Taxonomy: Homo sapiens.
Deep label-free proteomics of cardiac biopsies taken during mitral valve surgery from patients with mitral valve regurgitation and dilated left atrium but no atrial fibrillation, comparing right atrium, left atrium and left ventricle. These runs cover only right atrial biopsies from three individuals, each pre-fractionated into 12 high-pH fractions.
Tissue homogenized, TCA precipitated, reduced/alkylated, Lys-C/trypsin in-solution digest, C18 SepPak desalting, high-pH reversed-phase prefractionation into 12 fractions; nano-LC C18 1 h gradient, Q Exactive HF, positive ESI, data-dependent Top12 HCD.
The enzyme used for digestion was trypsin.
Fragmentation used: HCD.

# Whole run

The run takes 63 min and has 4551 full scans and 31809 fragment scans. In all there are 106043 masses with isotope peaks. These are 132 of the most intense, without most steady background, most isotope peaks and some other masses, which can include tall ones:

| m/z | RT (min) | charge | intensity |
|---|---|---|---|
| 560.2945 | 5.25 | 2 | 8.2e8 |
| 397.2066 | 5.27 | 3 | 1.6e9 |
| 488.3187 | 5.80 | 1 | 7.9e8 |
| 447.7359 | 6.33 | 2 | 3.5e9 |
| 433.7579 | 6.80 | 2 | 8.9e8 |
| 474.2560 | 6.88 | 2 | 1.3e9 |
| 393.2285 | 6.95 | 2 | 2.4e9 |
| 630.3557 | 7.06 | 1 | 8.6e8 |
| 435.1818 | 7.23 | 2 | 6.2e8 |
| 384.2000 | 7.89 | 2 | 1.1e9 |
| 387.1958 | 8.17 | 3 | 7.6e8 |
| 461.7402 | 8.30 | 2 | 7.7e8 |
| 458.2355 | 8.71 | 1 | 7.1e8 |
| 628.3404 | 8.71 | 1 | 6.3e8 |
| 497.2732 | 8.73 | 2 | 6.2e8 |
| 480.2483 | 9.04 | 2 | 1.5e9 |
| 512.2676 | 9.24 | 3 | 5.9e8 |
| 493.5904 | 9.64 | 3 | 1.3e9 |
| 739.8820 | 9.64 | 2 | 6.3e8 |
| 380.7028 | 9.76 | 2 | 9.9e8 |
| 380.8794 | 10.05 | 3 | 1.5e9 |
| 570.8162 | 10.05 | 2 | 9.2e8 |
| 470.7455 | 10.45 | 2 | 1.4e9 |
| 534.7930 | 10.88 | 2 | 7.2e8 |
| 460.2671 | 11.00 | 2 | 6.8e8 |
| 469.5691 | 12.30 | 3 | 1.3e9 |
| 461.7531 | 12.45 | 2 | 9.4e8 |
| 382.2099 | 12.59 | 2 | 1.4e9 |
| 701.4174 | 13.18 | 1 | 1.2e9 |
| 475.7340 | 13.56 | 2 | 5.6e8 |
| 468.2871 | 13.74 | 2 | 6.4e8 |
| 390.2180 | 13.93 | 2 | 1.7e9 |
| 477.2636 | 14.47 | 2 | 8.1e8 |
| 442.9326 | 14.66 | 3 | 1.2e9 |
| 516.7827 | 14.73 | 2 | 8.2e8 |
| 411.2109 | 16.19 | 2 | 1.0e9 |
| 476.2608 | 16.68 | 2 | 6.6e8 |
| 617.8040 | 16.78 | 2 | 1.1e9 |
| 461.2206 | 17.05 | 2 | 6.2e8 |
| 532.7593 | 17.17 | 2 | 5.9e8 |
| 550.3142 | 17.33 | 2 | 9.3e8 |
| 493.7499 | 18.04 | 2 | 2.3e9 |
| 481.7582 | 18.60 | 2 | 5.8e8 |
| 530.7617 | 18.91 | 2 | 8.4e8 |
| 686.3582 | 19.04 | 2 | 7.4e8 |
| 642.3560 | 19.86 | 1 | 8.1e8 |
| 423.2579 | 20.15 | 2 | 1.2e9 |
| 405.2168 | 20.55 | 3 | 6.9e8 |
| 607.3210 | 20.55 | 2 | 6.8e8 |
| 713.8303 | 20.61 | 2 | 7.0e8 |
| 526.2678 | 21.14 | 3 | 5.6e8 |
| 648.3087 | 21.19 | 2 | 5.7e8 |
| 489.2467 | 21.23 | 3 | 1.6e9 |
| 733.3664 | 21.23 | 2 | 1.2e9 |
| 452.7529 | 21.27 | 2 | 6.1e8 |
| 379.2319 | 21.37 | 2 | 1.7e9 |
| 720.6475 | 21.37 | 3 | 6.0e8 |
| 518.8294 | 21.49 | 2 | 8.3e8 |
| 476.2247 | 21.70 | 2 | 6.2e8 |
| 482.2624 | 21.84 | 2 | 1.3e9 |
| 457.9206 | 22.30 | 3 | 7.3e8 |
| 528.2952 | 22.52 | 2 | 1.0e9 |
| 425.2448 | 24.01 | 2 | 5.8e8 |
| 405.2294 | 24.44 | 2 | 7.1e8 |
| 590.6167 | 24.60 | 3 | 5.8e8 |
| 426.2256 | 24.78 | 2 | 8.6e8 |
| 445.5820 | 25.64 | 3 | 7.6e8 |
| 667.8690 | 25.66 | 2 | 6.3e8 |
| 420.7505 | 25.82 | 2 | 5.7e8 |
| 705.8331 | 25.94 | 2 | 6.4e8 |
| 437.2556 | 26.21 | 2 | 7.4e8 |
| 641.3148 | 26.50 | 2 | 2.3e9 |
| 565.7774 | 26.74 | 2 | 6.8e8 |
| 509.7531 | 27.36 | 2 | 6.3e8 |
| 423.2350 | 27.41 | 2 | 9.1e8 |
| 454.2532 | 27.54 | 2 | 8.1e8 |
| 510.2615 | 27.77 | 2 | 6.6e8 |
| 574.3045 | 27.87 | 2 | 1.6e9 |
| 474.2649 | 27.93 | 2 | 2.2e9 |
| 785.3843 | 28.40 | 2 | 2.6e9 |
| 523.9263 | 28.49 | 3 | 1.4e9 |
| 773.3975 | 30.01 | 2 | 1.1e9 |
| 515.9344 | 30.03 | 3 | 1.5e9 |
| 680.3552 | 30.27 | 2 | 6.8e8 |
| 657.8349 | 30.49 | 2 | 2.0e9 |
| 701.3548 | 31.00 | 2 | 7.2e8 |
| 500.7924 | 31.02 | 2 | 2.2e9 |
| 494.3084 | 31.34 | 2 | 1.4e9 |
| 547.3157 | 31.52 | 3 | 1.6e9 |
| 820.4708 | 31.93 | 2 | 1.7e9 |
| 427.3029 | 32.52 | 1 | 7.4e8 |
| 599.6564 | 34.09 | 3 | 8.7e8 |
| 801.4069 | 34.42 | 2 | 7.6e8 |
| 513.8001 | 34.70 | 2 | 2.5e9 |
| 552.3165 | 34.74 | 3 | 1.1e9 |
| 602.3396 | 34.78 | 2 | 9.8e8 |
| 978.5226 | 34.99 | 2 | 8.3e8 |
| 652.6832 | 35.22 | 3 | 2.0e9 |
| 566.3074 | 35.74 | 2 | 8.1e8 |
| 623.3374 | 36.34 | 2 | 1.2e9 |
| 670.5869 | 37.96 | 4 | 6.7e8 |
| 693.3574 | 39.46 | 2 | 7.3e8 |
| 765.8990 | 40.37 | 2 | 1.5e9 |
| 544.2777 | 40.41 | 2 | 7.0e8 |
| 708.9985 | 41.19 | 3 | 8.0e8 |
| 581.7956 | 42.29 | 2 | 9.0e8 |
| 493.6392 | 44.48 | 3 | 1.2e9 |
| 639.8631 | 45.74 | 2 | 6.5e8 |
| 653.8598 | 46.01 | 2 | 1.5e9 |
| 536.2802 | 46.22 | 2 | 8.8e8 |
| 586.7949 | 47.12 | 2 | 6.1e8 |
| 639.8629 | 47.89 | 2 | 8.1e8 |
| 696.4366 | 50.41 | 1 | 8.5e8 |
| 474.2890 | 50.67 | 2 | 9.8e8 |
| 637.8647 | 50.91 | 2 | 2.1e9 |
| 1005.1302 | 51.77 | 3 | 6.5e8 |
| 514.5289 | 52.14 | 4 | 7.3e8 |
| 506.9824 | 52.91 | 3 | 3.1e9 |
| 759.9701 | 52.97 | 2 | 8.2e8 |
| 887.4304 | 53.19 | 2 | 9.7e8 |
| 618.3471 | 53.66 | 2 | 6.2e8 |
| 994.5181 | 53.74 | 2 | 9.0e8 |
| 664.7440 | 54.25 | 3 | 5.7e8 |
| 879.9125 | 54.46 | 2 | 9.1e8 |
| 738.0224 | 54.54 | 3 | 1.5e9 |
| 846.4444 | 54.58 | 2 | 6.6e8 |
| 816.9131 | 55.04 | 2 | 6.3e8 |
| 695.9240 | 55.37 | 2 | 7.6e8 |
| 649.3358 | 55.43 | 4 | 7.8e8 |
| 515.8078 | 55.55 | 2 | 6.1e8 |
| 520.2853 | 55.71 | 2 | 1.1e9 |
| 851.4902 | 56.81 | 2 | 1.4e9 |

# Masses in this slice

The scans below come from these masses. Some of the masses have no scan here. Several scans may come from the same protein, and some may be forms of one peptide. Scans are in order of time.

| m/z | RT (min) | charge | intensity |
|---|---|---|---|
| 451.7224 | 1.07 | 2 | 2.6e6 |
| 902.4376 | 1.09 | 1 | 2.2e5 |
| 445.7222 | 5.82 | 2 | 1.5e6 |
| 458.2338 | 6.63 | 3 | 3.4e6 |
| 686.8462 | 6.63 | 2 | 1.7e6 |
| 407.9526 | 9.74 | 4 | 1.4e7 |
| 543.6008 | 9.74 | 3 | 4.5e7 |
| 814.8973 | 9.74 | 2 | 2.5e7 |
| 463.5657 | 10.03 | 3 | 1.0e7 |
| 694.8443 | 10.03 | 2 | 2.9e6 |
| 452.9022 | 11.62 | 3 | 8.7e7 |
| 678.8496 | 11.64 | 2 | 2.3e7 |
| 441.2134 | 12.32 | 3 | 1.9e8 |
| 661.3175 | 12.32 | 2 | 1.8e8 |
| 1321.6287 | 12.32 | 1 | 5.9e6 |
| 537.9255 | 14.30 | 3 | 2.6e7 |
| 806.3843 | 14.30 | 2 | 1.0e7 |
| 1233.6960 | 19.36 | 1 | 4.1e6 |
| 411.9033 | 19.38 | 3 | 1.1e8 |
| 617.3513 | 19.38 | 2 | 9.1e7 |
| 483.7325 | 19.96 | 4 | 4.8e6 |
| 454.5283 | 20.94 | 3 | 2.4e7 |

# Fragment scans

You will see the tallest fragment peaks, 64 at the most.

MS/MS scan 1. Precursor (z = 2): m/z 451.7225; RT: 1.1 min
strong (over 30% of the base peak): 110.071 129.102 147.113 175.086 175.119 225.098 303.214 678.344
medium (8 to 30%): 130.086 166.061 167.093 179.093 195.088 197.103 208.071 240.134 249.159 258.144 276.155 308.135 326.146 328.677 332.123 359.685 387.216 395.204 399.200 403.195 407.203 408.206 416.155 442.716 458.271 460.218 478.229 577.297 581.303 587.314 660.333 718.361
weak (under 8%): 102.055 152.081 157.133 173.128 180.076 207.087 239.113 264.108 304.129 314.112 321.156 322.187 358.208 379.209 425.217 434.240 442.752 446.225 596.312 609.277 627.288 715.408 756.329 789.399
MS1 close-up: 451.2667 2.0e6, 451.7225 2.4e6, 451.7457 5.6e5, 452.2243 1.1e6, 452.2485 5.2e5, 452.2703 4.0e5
ID: SHTVW[Oxidation]EK
Match confidence: 90%
Peak labels:
m/z 102.06: immonium E
m/z 110.07: immonium H
m/z 129.10: y1-H2O+
m/z 130.09: y1-NH3+
m/z 147.11: y1+
m/z 197.10: a2+
m/z 207.09: b2-H2O+
m/z 225.10: b2+
m/z 239.11: int(HT)
m/z 258.14: y2-H2O+
m/z 276.16: y2+
m/z 304.13: int(W[Oxidation]E-CO)
m/z 308.14: b3-H2O+
m/z 314.11: int(W[Oxidation]E-H2O)
m/z 326.15: b3+
m/z 332.12: int(W[Oxidation]E)
m/z 399.20: y6-H2O++
m/z 403.20: int(TVW[Oxidation])
m/z 407.20: b4-H2O+
m/z 408.21: y6++
m/z 425.22: b4+
m/z 442.72: precursor-H2O++
m/z 460.22: y3-H2O+
m/z 478.23: y3+
m/z 577.30: y4+
m/z 609.28: b5-H2O+
m/z 627.29: b5+
m/z 660.33: y5-H2O+
m/z 678.34: y5+
m/z 756.33: b6+

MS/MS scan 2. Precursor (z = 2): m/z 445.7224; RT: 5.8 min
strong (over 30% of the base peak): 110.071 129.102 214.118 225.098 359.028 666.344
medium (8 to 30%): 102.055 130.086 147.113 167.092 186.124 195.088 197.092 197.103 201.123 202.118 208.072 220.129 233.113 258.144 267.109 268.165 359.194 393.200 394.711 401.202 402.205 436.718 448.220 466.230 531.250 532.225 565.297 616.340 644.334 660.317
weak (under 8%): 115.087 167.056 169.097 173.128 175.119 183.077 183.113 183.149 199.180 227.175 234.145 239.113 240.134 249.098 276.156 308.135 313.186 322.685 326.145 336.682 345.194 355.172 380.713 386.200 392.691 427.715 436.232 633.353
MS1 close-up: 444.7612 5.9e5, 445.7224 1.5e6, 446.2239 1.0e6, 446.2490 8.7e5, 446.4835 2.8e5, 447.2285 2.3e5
Compared with scan 1, this peptide measures about 12.00 Da lighter. Recurring here: scan 1's b2+, b3+, y1+ and y2+. Moved by the same mass, divided by the ion's charge: scan 1's y3+ to 466.23, y4+ to 565.30, y5+ to 666.34, y6++ to 402.21.
ID: SHTVW[Trp->Kynurenin]EK
Match confidence: 90%
Peak labels:
m/z 102.06: immonium E
m/z 110.07: immonium H
m/z 129.10: y1-H2O+
m/z 130.09: y1-NH3+
m/z 147.11: y1+
m/z 197.10: a2+
m/z 225.10: b2+
m/z 258.14: y2-H2O+
m/z 276.16: y2+
m/z 308.14: b3-H2O+
m/z 326.15: b3+
m/z 393.20: y6-H2O++
m/z 402.21: y6++
m/z 436.72: precursor-H2O++
m/z 448.22: y3-H2O+
m/z 466.23: y3+
m/z 565.30: y4+
m/z 666.34: y5+

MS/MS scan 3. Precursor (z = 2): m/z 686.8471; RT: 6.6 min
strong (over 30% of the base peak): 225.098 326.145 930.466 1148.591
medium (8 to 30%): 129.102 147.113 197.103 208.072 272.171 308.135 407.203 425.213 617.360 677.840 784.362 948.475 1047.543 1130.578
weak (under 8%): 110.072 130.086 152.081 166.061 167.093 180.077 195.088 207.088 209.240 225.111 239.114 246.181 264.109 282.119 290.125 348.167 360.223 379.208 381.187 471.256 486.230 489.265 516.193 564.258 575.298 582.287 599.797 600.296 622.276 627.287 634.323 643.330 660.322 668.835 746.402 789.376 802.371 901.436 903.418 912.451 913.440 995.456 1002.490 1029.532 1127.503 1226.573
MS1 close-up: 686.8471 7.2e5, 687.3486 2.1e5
Against scan 1, this peptide measures about 470.25 Da heavier. The peaks in common include scan 1's b2+, b3+, b4+, b5+ and y1+. Moved by the same mass: scan 1's b6+ to 1226.57 (b10+ here), y2+ to 746.40 (y6+ here), y3+ to 948.48 (y7+ here), y4+ to 1047.54 (y8+ here), y5+ to 1148.59 (y9+ here).
ID: SHTVW[Oxidation]EKENVK
Match confidence: 90%
Peak labels:
m/z 110.07: immonium H
m/z 129.10: y1-H2O+
m/z 130.09: y1-NH3+
m/z 147.11: y1+
m/z 197.10: a2+
m/z 207.09: b2-H2O+
m/z 225.10: b2+
m/z 239.11: int(HT)
m/z 246.18: y2+
m/z 308.14: b3-H2O+
m/z 326.15: b3+
m/z 360.22: y3+
m/z 407.20: b4-H2O+
m/z 425.21: b4+
m/z 471.26: y4-H2O+
m/z 489.27: y4+
m/z 564.26: b9++
m/z 617.36: y5+
m/z 627.29: b5+
m/z 634.32: y10-H2O++
m/z 643.33: y10++
m/z 677.84: precursor-H2O++
m/z 746.40: y6+
m/z 930.47: y7-H2O+
m/z 948.48: y7+
m/z 995.46: b8-H2O+
m/z 1029.53: y8-H2O+
m/z 1047.54: y8+
m/z 1127.50: b9+
m/z 1130.58: y9-H2O+
m/z 1148.59: y9+
m/z 1226.57: b10+

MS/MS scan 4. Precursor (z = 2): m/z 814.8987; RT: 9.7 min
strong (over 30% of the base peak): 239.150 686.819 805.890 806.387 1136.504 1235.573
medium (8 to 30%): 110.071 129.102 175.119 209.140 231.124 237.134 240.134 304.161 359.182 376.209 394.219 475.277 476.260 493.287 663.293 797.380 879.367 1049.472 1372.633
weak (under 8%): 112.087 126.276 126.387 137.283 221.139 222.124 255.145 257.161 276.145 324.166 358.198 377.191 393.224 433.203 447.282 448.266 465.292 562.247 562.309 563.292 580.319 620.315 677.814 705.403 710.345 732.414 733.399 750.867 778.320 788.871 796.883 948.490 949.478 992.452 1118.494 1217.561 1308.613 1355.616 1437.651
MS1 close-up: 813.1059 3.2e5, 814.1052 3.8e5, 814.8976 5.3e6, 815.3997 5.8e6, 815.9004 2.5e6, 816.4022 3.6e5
ID: QKHVSGITDTEEER
Match confidence: 99%
Peak labels:
m/z 110.07: immonium H
m/z 112.09: immonium R-NH3
m/z 175.12: y1+
m/z 209.14: int(HV-CO)
m/z 237.13: int(HV)
m/z 239.15: b2-H2O+
m/z 240.13: b2-NH3+
m/z 257.16: b2+
m/z 304.16: y2+
m/z 324.17: int(HVS)
m/z 376.21: b3-H2O+
m/z 377.19: b3-NH3+
m/z 394.22: b3+
m/z 433.20: y3+
m/z 465.29: a4+
m/z 475.28: b4-H2O+
m/z 476.26: b4-NH3+
m/z 493.29: b4+
m/z 562.25: y4+
m/z 562.31: b5-H2O+
m/z 563.29: b5-NH3+
m/z 580.32: b5+
m/z 620.32: b6-NH3+
m/z 663.29: y5+
m/z 677.81: y12-H2O++
m/z 686.82: y12++
m/z 732.41: b7-H2O+
m/z 733.40: b7-NH3+
m/z 750.87: y13++
m/z 778.32: y6+
m/z 805.89: precursor-H2O++
m/z 806.39: precursor-NH3++
m/z 879.37: y7+
m/z 948.49: b9-H2O+
m/z 949.48: b9-NH3+
m/z 992.45: y8+
m/z 1049.47: y9+
m/z 1118.49: y10-H2O+
m/z 1136.50: y10+
m/z 1217.56: y11-H2O+
m/z 1235.57: y11+
m/z 1308.61: b12-NH3+
m/z 1355.62: y12-NH3+
m/z 1372.63: y12+
m/z 1437.65: b13-NH3+

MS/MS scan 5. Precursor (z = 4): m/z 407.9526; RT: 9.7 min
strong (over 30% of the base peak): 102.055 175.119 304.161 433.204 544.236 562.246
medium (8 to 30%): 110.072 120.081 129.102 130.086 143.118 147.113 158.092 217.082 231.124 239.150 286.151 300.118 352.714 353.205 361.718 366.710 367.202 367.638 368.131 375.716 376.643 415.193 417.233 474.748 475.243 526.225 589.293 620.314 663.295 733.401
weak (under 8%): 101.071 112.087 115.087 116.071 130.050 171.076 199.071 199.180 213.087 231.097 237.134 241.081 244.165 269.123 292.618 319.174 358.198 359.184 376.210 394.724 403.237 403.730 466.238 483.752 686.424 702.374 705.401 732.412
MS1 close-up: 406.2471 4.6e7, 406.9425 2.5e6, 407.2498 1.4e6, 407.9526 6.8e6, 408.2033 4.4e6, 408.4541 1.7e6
Same neutral mass as scan 4, in a different charge state and at about the same time. Shared peaks include that scan's y1+, y2+, y3+, y4+ and y5+.
ID: QKHVSGITDTEEER
Match confidence: 99%
Peak labels:
m/z 101.07: a1+
m/z 102.06: immonium E
m/z 110.07: immonium H
m/z 112.09: immonium R-NH3
m/z 120.08: b2-H2O++
m/z 158.09: y1-NH3+
m/z 175.12: y1+
m/z 199.07: int(TD-H2O)
m/z 213.09: int(TE-H2O)
m/z 217.08: int(TD)
m/z 231.10: int(TE)
m/z 237.13: int(HV)
m/z 239.15: b2-H2O+
m/z 286.15: y2-H2O+
m/z 304.16: y2+
m/z 319.17: b6++
m/z 366.71: b7-H2O++
m/z 367.20: b7-NH3++
m/z 375.72: b7++
m/z 376.21: b3-H2O+
m/z 415.19: y3-H2O+
m/z 417.23: b8-H2O++
m/z 433.20: y3+
m/z 474.75: b9-H2O++
m/z 475.24: b9-NH3++
m/z 483.75: b9++
m/z 544.24: y4-H2O+
m/z 562.25: y4+
m/z 620.31: b6-NH3+
m/z 663.30: y5+
m/z 732.41: b7-H2O+
m/z 733.40: b7-NH3+

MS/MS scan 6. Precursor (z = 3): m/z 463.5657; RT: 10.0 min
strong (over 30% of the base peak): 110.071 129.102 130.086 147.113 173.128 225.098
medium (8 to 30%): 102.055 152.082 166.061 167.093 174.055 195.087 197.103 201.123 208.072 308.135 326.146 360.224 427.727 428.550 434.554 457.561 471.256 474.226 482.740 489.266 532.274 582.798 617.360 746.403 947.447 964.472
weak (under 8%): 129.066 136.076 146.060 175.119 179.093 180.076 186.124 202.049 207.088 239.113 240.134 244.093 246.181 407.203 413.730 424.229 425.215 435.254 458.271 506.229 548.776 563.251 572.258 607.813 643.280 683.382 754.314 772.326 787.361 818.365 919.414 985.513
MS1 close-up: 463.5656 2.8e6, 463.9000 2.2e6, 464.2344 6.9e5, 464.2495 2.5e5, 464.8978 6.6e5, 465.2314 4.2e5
Compared with scan 3, the neutral mass is about 16.00 Da heavier. The peaks in common include scan 3's b3+, b4+, y1+, y2+, y3+, y4+, y5+ and y6+. Shifted by that mass, divided by the ion's charge: scan 3's b5+ to 643.28, b9++ to 572.26, y7+ to 964.47.
ID: SHTVW[Dioxidation]EKENVK
Match confidence: 90%
Peak labels:
m/z 102.06: immonium E
m/z 110.07: immonium H
m/z 129.10: y1-H2O+
m/z 130.09: y1-NH3+
m/z 147.11: y1+
m/z 173.13: int(TV-CO)
m/z 197.10: a2+
m/z 201.12: int(TV)
m/z 207.09: b2-H2O+
m/z 225.10: b2+
m/z 239.11: int(HT)
m/z 244.09: int(EN)
m/z 246.18: y2+
m/z 308.14: b3-H2O+
m/z 326.15: b3+
m/z 360.22: y3+
m/z 407.20: b4-H2O+
m/z 425.22: b4+
m/z 434.55: y10+++
m/z 457.56: precursor-H2O+++
m/z 471.26: y4-H2O+
m/z 474.23: y7-NH3++
m/z 482.74: y7++
m/z 489.27: y4+
m/z 506.23: b8-H2O++
m/z 532.27: y8++
m/z 563.25: b9-H2O++
m/z 572.26: b9++
m/z 582.80: y9++
m/z 617.36: y5+
m/z 643.28: b5+
m/z 746.40: y6+
m/z 754.31: b6-H2O+
m/z 772.33: b6+
m/z 947.45: y7-NH3+
m/z 964.47: y7+

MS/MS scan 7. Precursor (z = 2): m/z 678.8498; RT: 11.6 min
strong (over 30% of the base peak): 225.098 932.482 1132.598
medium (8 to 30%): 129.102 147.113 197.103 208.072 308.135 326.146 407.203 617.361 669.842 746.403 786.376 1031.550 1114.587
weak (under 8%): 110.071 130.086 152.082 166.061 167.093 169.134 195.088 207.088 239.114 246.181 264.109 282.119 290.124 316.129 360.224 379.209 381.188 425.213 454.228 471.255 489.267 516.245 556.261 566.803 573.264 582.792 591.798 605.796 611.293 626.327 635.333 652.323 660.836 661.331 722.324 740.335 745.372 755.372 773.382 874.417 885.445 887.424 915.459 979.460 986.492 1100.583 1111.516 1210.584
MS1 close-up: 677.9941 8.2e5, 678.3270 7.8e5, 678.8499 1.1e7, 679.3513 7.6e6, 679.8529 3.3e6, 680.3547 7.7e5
Compared with scan 3, this peptide measures about 15.99 Da lighter. The peaks in common include scan 3's b3+, b4+, y1+, y2+, y3+, y4+, y5+ and y6+. Shifted by that mass, divided by the ion's charge: that scan's b5+ to 611.29, b9+ to 1111.52, b9++ to 556.26, b10+ to 1210.58, y7+ to 932.48.
ID: SHTVWEKENVK
Match confidence: 99%
Peak labels:
m/z 110.07: immonium H
m/z 129.10: y1-H2O+
m/z 130.09: y1-NH3+
m/z 147.11: y1+
m/z 197.10: a2+
m/z 207.09: b2-H2O+
m/z 225.10: b2+
m/z 239.11: int(HT)
m/z 246.18: y2+
m/z 308.14: b3-H2O+
m/z 316.13: int(WE)
m/z 326.15: b3+
m/z 360.22: y3+
m/z 407.20: b4-H2O+
m/z 425.21: b4+
m/z 471.26: y4-H2O+
m/z 489.27: y4+
m/z 516.25: int(TVWE)
m/z 556.26: b9++
m/z 566.80: y9++
m/z 573.26: int(WEKE)
m/z 605.80: b10++
m/z 611.29: b5+
m/z 617.36: y5+
m/z 626.33: y10-H2O++
m/z 635.33: y10++
m/z 669.84: precursor-H2O++
m/z 722.32: b6-H2O+
m/z 740.34: b6+
m/z 746.40: y6+
m/z 915.46: y7-NH3+
m/z 932.48: y7+
m/z 979.46: b8-H2O+
m/z 1031.55: y8+
m/z 1111.52: b9+
m/z 1114.59: y9-H2O+
m/z 1132.60: y9+
m/z 1210.58: b10+

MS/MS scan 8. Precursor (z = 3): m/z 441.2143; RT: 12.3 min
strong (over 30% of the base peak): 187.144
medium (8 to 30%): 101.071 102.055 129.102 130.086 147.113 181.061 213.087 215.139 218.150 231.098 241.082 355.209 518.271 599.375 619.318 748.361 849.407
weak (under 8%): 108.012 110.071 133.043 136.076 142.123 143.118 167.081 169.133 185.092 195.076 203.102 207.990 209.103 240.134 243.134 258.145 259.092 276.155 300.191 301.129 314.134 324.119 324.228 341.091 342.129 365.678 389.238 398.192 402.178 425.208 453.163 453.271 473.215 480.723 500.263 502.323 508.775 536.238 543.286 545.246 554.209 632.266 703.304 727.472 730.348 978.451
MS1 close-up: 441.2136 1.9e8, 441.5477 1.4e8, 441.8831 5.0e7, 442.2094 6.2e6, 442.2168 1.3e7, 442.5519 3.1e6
ID: TLEETETYHAK
Match confidence: 99%
Peak labels:
m/z 102.06: immonium E
m/z 110.07: immonium H
m/z 129.10: y1-H2O+
m/z 130.09: y1-NH3+
m/z 136.08: immonium Y
m/z 147.11: y1+
m/z 187.14: a2+
m/z 203.10: int(ET-CO)
m/z 209.10: int(HA)
m/z 213.09: int(ET-H2O)
m/z 215.14: b2+
m/z 218.15: y2+
m/z 231.10: int(ET)
m/z 241.08: int(EE-H2O)
m/z 243.13: int(LE)
m/z 259.09: int(EE)
m/z 301.13: int(YH)
m/z 355.21: y3+
m/z 365.68: y6-H2O++
m/z 402.18: int(TYH)
m/z 425.21: y7++
m/z 473.22: int(TYHA)
m/z 480.72: y8-H2O++
m/z 500.26: y4-H2O+
m/z 518.27: y4+
m/z 545.25: y9-H2O++
m/z 619.32: y5+
m/z 730.35: y6-H2O+
m/z 748.36: y6+
m/z 849.41: y7+
m/z 978.45: y8+

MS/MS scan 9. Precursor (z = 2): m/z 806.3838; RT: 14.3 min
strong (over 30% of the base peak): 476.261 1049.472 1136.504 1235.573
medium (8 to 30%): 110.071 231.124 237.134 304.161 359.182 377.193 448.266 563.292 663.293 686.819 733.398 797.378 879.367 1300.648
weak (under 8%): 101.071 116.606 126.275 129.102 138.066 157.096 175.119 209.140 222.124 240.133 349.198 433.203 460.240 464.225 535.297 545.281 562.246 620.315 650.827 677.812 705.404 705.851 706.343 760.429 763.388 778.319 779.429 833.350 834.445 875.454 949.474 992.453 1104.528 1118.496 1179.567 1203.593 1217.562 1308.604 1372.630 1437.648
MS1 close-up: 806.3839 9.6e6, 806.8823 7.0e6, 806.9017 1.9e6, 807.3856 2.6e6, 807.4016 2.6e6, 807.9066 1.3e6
Relative to scan 5, this peptide measures about 17.03 Da lighter. Recurring here: scan 5's y1+, y2+, y3+, y4+ and y5+.
ID: [Gln->pyro-Glu]-QKHVSGITDTEEER
Match confidence: 99%
Peak labels:
m/z 101.07: immonium Q
m/z 110.07: immonium H
m/z 175.12: y1+
m/z 209.14: int(HV-CO)
m/z 222.12: b2-H2O+
m/z 237.13: int(HV)
m/z 240.13: b2+
m/z 304.16: y2+
m/z 349.20: a3+
m/z 359.18: b3-H2O+
m/z 377.19: b3+
m/z 433.20: y3+
m/z 448.27: a4+
m/z 476.26: b4+
m/z 535.30: a5+
m/z 545.28: b5-H2O+
m/z 562.25: y4+
m/z 563.29: b5+
m/z 620.32: b6+
m/z 663.29: y5+
m/z 677.81: y12-H2O++
m/z 686.82: y12++
m/z 705.40: a7+
m/z 733.40: b7+
m/z 778.32: y6+
m/z 797.38: precursor-H2O++
m/z 834.45: b8+
m/z 879.37: y7+
m/z 949.47: b9+
m/z 992.45: y8+
m/z 1049.47: y9+
m/z 1118.50: y10-H2O+
m/z 1136.50: y10+
m/z 1179.57: b11+
m/z 1217.56: y11-H2O+
m/z 1235.57: y11+
m/z 1308.60: b12+
m/z 1372.63: y12+
m/z 1437.65: b13+
Looks chimeric with: SPQPVNDDNIRETK [z=2] - y6+ 760.43, y7+ 875.45, y9+ 1104.53, y10+ 1203.59, y11+ 1300.65

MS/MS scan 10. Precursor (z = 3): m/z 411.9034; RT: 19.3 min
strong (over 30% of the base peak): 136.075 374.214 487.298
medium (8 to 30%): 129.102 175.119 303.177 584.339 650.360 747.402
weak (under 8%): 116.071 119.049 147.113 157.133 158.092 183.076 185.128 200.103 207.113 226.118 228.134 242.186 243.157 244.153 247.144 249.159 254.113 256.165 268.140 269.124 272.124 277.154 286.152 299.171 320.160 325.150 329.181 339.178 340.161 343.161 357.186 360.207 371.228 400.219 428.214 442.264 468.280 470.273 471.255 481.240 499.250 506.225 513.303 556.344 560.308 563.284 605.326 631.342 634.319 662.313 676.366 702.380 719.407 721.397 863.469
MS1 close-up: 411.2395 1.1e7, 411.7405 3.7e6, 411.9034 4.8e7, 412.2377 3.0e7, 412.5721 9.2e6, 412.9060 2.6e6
ID: IKEAAAYIAQR
Match confidence: 99%
Peak labels:
m/z 136.08: immonium Y
m/z 157.13: int(IA-CO)
m/z 158.09: y1-NH3+
m/z 175.12: y1+
m/z 185.13: int(IA)
m/z 200.10: int(AQ)
m/z 242.19: b2+
m/z 244.15: y4++
m/z 249.16: int(YI-CO)
m/z 254.11: int(EAA-H2O)
m/z 272.12: int(EAA)
m/z 277.15: int(YI)
m/z 286.15: y2-NH3+
m/z 303.18: y2+
m/z 329.18: int(KEA)
m/z 343.16: int(EAAA)
m/z 357.19: y3-NH3+
m/z 371.23: b3+
m/z 374.21: y3+
m/z 400.22: int(KEAA)
m/z 442.26: b4+
m/z 470.27: y4-NH3+
m/z 487.30: y4+
m/z 513.30: b5+
m/z 556.34: a6+
m/z 584.34: b6+
m/z 650.36: y5+
m/z 719.41: a7+
m/z 721.40: y6+
m/z 747.40: b7+
m/z 863.47: y8+

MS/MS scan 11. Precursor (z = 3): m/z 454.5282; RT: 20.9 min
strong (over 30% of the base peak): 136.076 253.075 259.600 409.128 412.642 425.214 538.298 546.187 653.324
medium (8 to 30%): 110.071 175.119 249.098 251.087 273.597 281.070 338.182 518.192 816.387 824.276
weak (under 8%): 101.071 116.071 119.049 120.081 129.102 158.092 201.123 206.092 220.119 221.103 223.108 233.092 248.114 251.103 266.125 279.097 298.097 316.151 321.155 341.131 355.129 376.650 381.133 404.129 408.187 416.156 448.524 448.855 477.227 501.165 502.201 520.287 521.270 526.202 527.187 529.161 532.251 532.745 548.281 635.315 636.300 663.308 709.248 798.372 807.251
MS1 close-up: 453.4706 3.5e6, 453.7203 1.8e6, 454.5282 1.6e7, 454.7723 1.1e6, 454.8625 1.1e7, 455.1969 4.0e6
ID: C[Carbamidomethyl]HQ[Ammonia-loss]HYDLSYR
Match confidence: 75%
Peak labels:
m/z 110.07: immonium H
m/z 136.08: immonium Y
m/z 158.09: y1-NH3+
m/z 175.12: y1+
m/z 201.12: int(LS)
m/z 221.10: int(HQ[Ammonia-loss]-CO)
m/z 223.11: int(SY-CO)
m/z 233.09: int(SY-H2O)
m/z 249.10: int(HQ[Ammonia-loss])
m/z 251.10: int(SY)
m/z 273.60: b4++
m/z 279.10: int(YD)
m/z 298.10: b2+
m/z 316.15: int(DLS)
m/z 321.16: y2-NH3+
m/z 338.18: y2+
m/z 355.13: b5++
m/z 381.13: a3+
m/z 404.13: b6-NH3++
m/z 408.19: y3-NH3+
m/z 409.13: b3+
m/z 412.64: b6++
m/z 416.16: int(HYD)
m/z 425.21: y3+
m/z 448.52: precursor-H2O+++
m/z 448.86: precursor-NH3+++
m/z 477.23: y7++
m/z 518.19: a4+
m/z 520.29: y4-H2O+
m/z 521.27: y4-NH3+
m/z 527.19: int(Q[Ammonia-loss]HYD)
m/z 529.16: b4-NH3+
m/z 532.75: y8++
m/z 538.30: y4+
m/z 546.19: b4+
m/z 635.32: y5-H2O+
m/z 636.30: y5-NH3+
m/z 653.32: y5+
m/z 709.25: b5+
m/z 798.37: y6-H2O+
m/z 807.25: b6-NH3+
m/z 816.39: y6+
m/z 824.28: b6+

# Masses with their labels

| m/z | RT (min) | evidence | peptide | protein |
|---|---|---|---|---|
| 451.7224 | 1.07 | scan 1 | SHTVW[Oxidation]EK | MYOM1 |
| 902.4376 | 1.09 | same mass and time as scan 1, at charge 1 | SHTVW[Oxidation]EK | MYOM1 |
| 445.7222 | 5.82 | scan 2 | SHTVW[Trp->Kynurenin]EK | MYOM1 |
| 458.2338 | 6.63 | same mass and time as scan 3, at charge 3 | SHTVW[Oxidation]EKENVK | MYOM1 |
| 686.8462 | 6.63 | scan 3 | SHTVW[Oxidation]EKENVK | MYOM1 |
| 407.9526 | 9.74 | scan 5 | QKHVSGITDTEEER | MYOM1 |
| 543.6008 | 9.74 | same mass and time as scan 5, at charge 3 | QKHVSGITDTEEER | MYOM1 |
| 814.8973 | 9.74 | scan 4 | QKHVSGITDTEEER | MYOM1 |
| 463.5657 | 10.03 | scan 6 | SHTVW[Dioxidation]EKENVK | MYOM1 |
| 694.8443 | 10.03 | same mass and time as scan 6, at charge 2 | SHTVW[Dioxidation]EKENVK | MYOM1 |
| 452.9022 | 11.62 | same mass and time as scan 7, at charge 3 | SHTVWEKENVK | MYOM1 |
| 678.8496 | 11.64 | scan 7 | SHTVWEKENVK | MYOM1 |
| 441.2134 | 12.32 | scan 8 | TLEETETYHAK | MYOM1 |
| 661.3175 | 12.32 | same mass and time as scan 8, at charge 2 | TLEETETYHAK | MYOM1 |
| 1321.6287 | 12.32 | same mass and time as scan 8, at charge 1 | TLEETETYHAK | MYOM1 |
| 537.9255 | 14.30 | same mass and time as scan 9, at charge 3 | [Gln->pyro-Glu]-QKHVSGITDTEEER | MYOM1 |
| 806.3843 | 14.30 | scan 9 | [Gln->pyro-Glu]-QKHVSGITDTEEER | MYOM1 |
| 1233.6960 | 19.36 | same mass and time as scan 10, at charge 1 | IKEAAAYIAQR | MYOM1 |
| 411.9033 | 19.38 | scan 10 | IKEAAAYIAQR | MYOM1 |
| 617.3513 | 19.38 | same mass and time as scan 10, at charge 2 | IKEAAAYIAQR | MYOM1 |
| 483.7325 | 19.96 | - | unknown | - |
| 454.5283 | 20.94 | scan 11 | C[Carbamidomethyl]HQ[Ammonia-loss]HYDLSYR (uncertain) | MYOM1, if the peptide is right |

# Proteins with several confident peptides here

- Scans 1, 2, 3, 4, 5, 6, 7, 8, 9 and 10: 5 peptides of Myomesin-1 (MYOM1, P52179). These scans cover residues 145-169, 257-267 and 285-295 of its 1685 residues. Scan 11 may belong here too.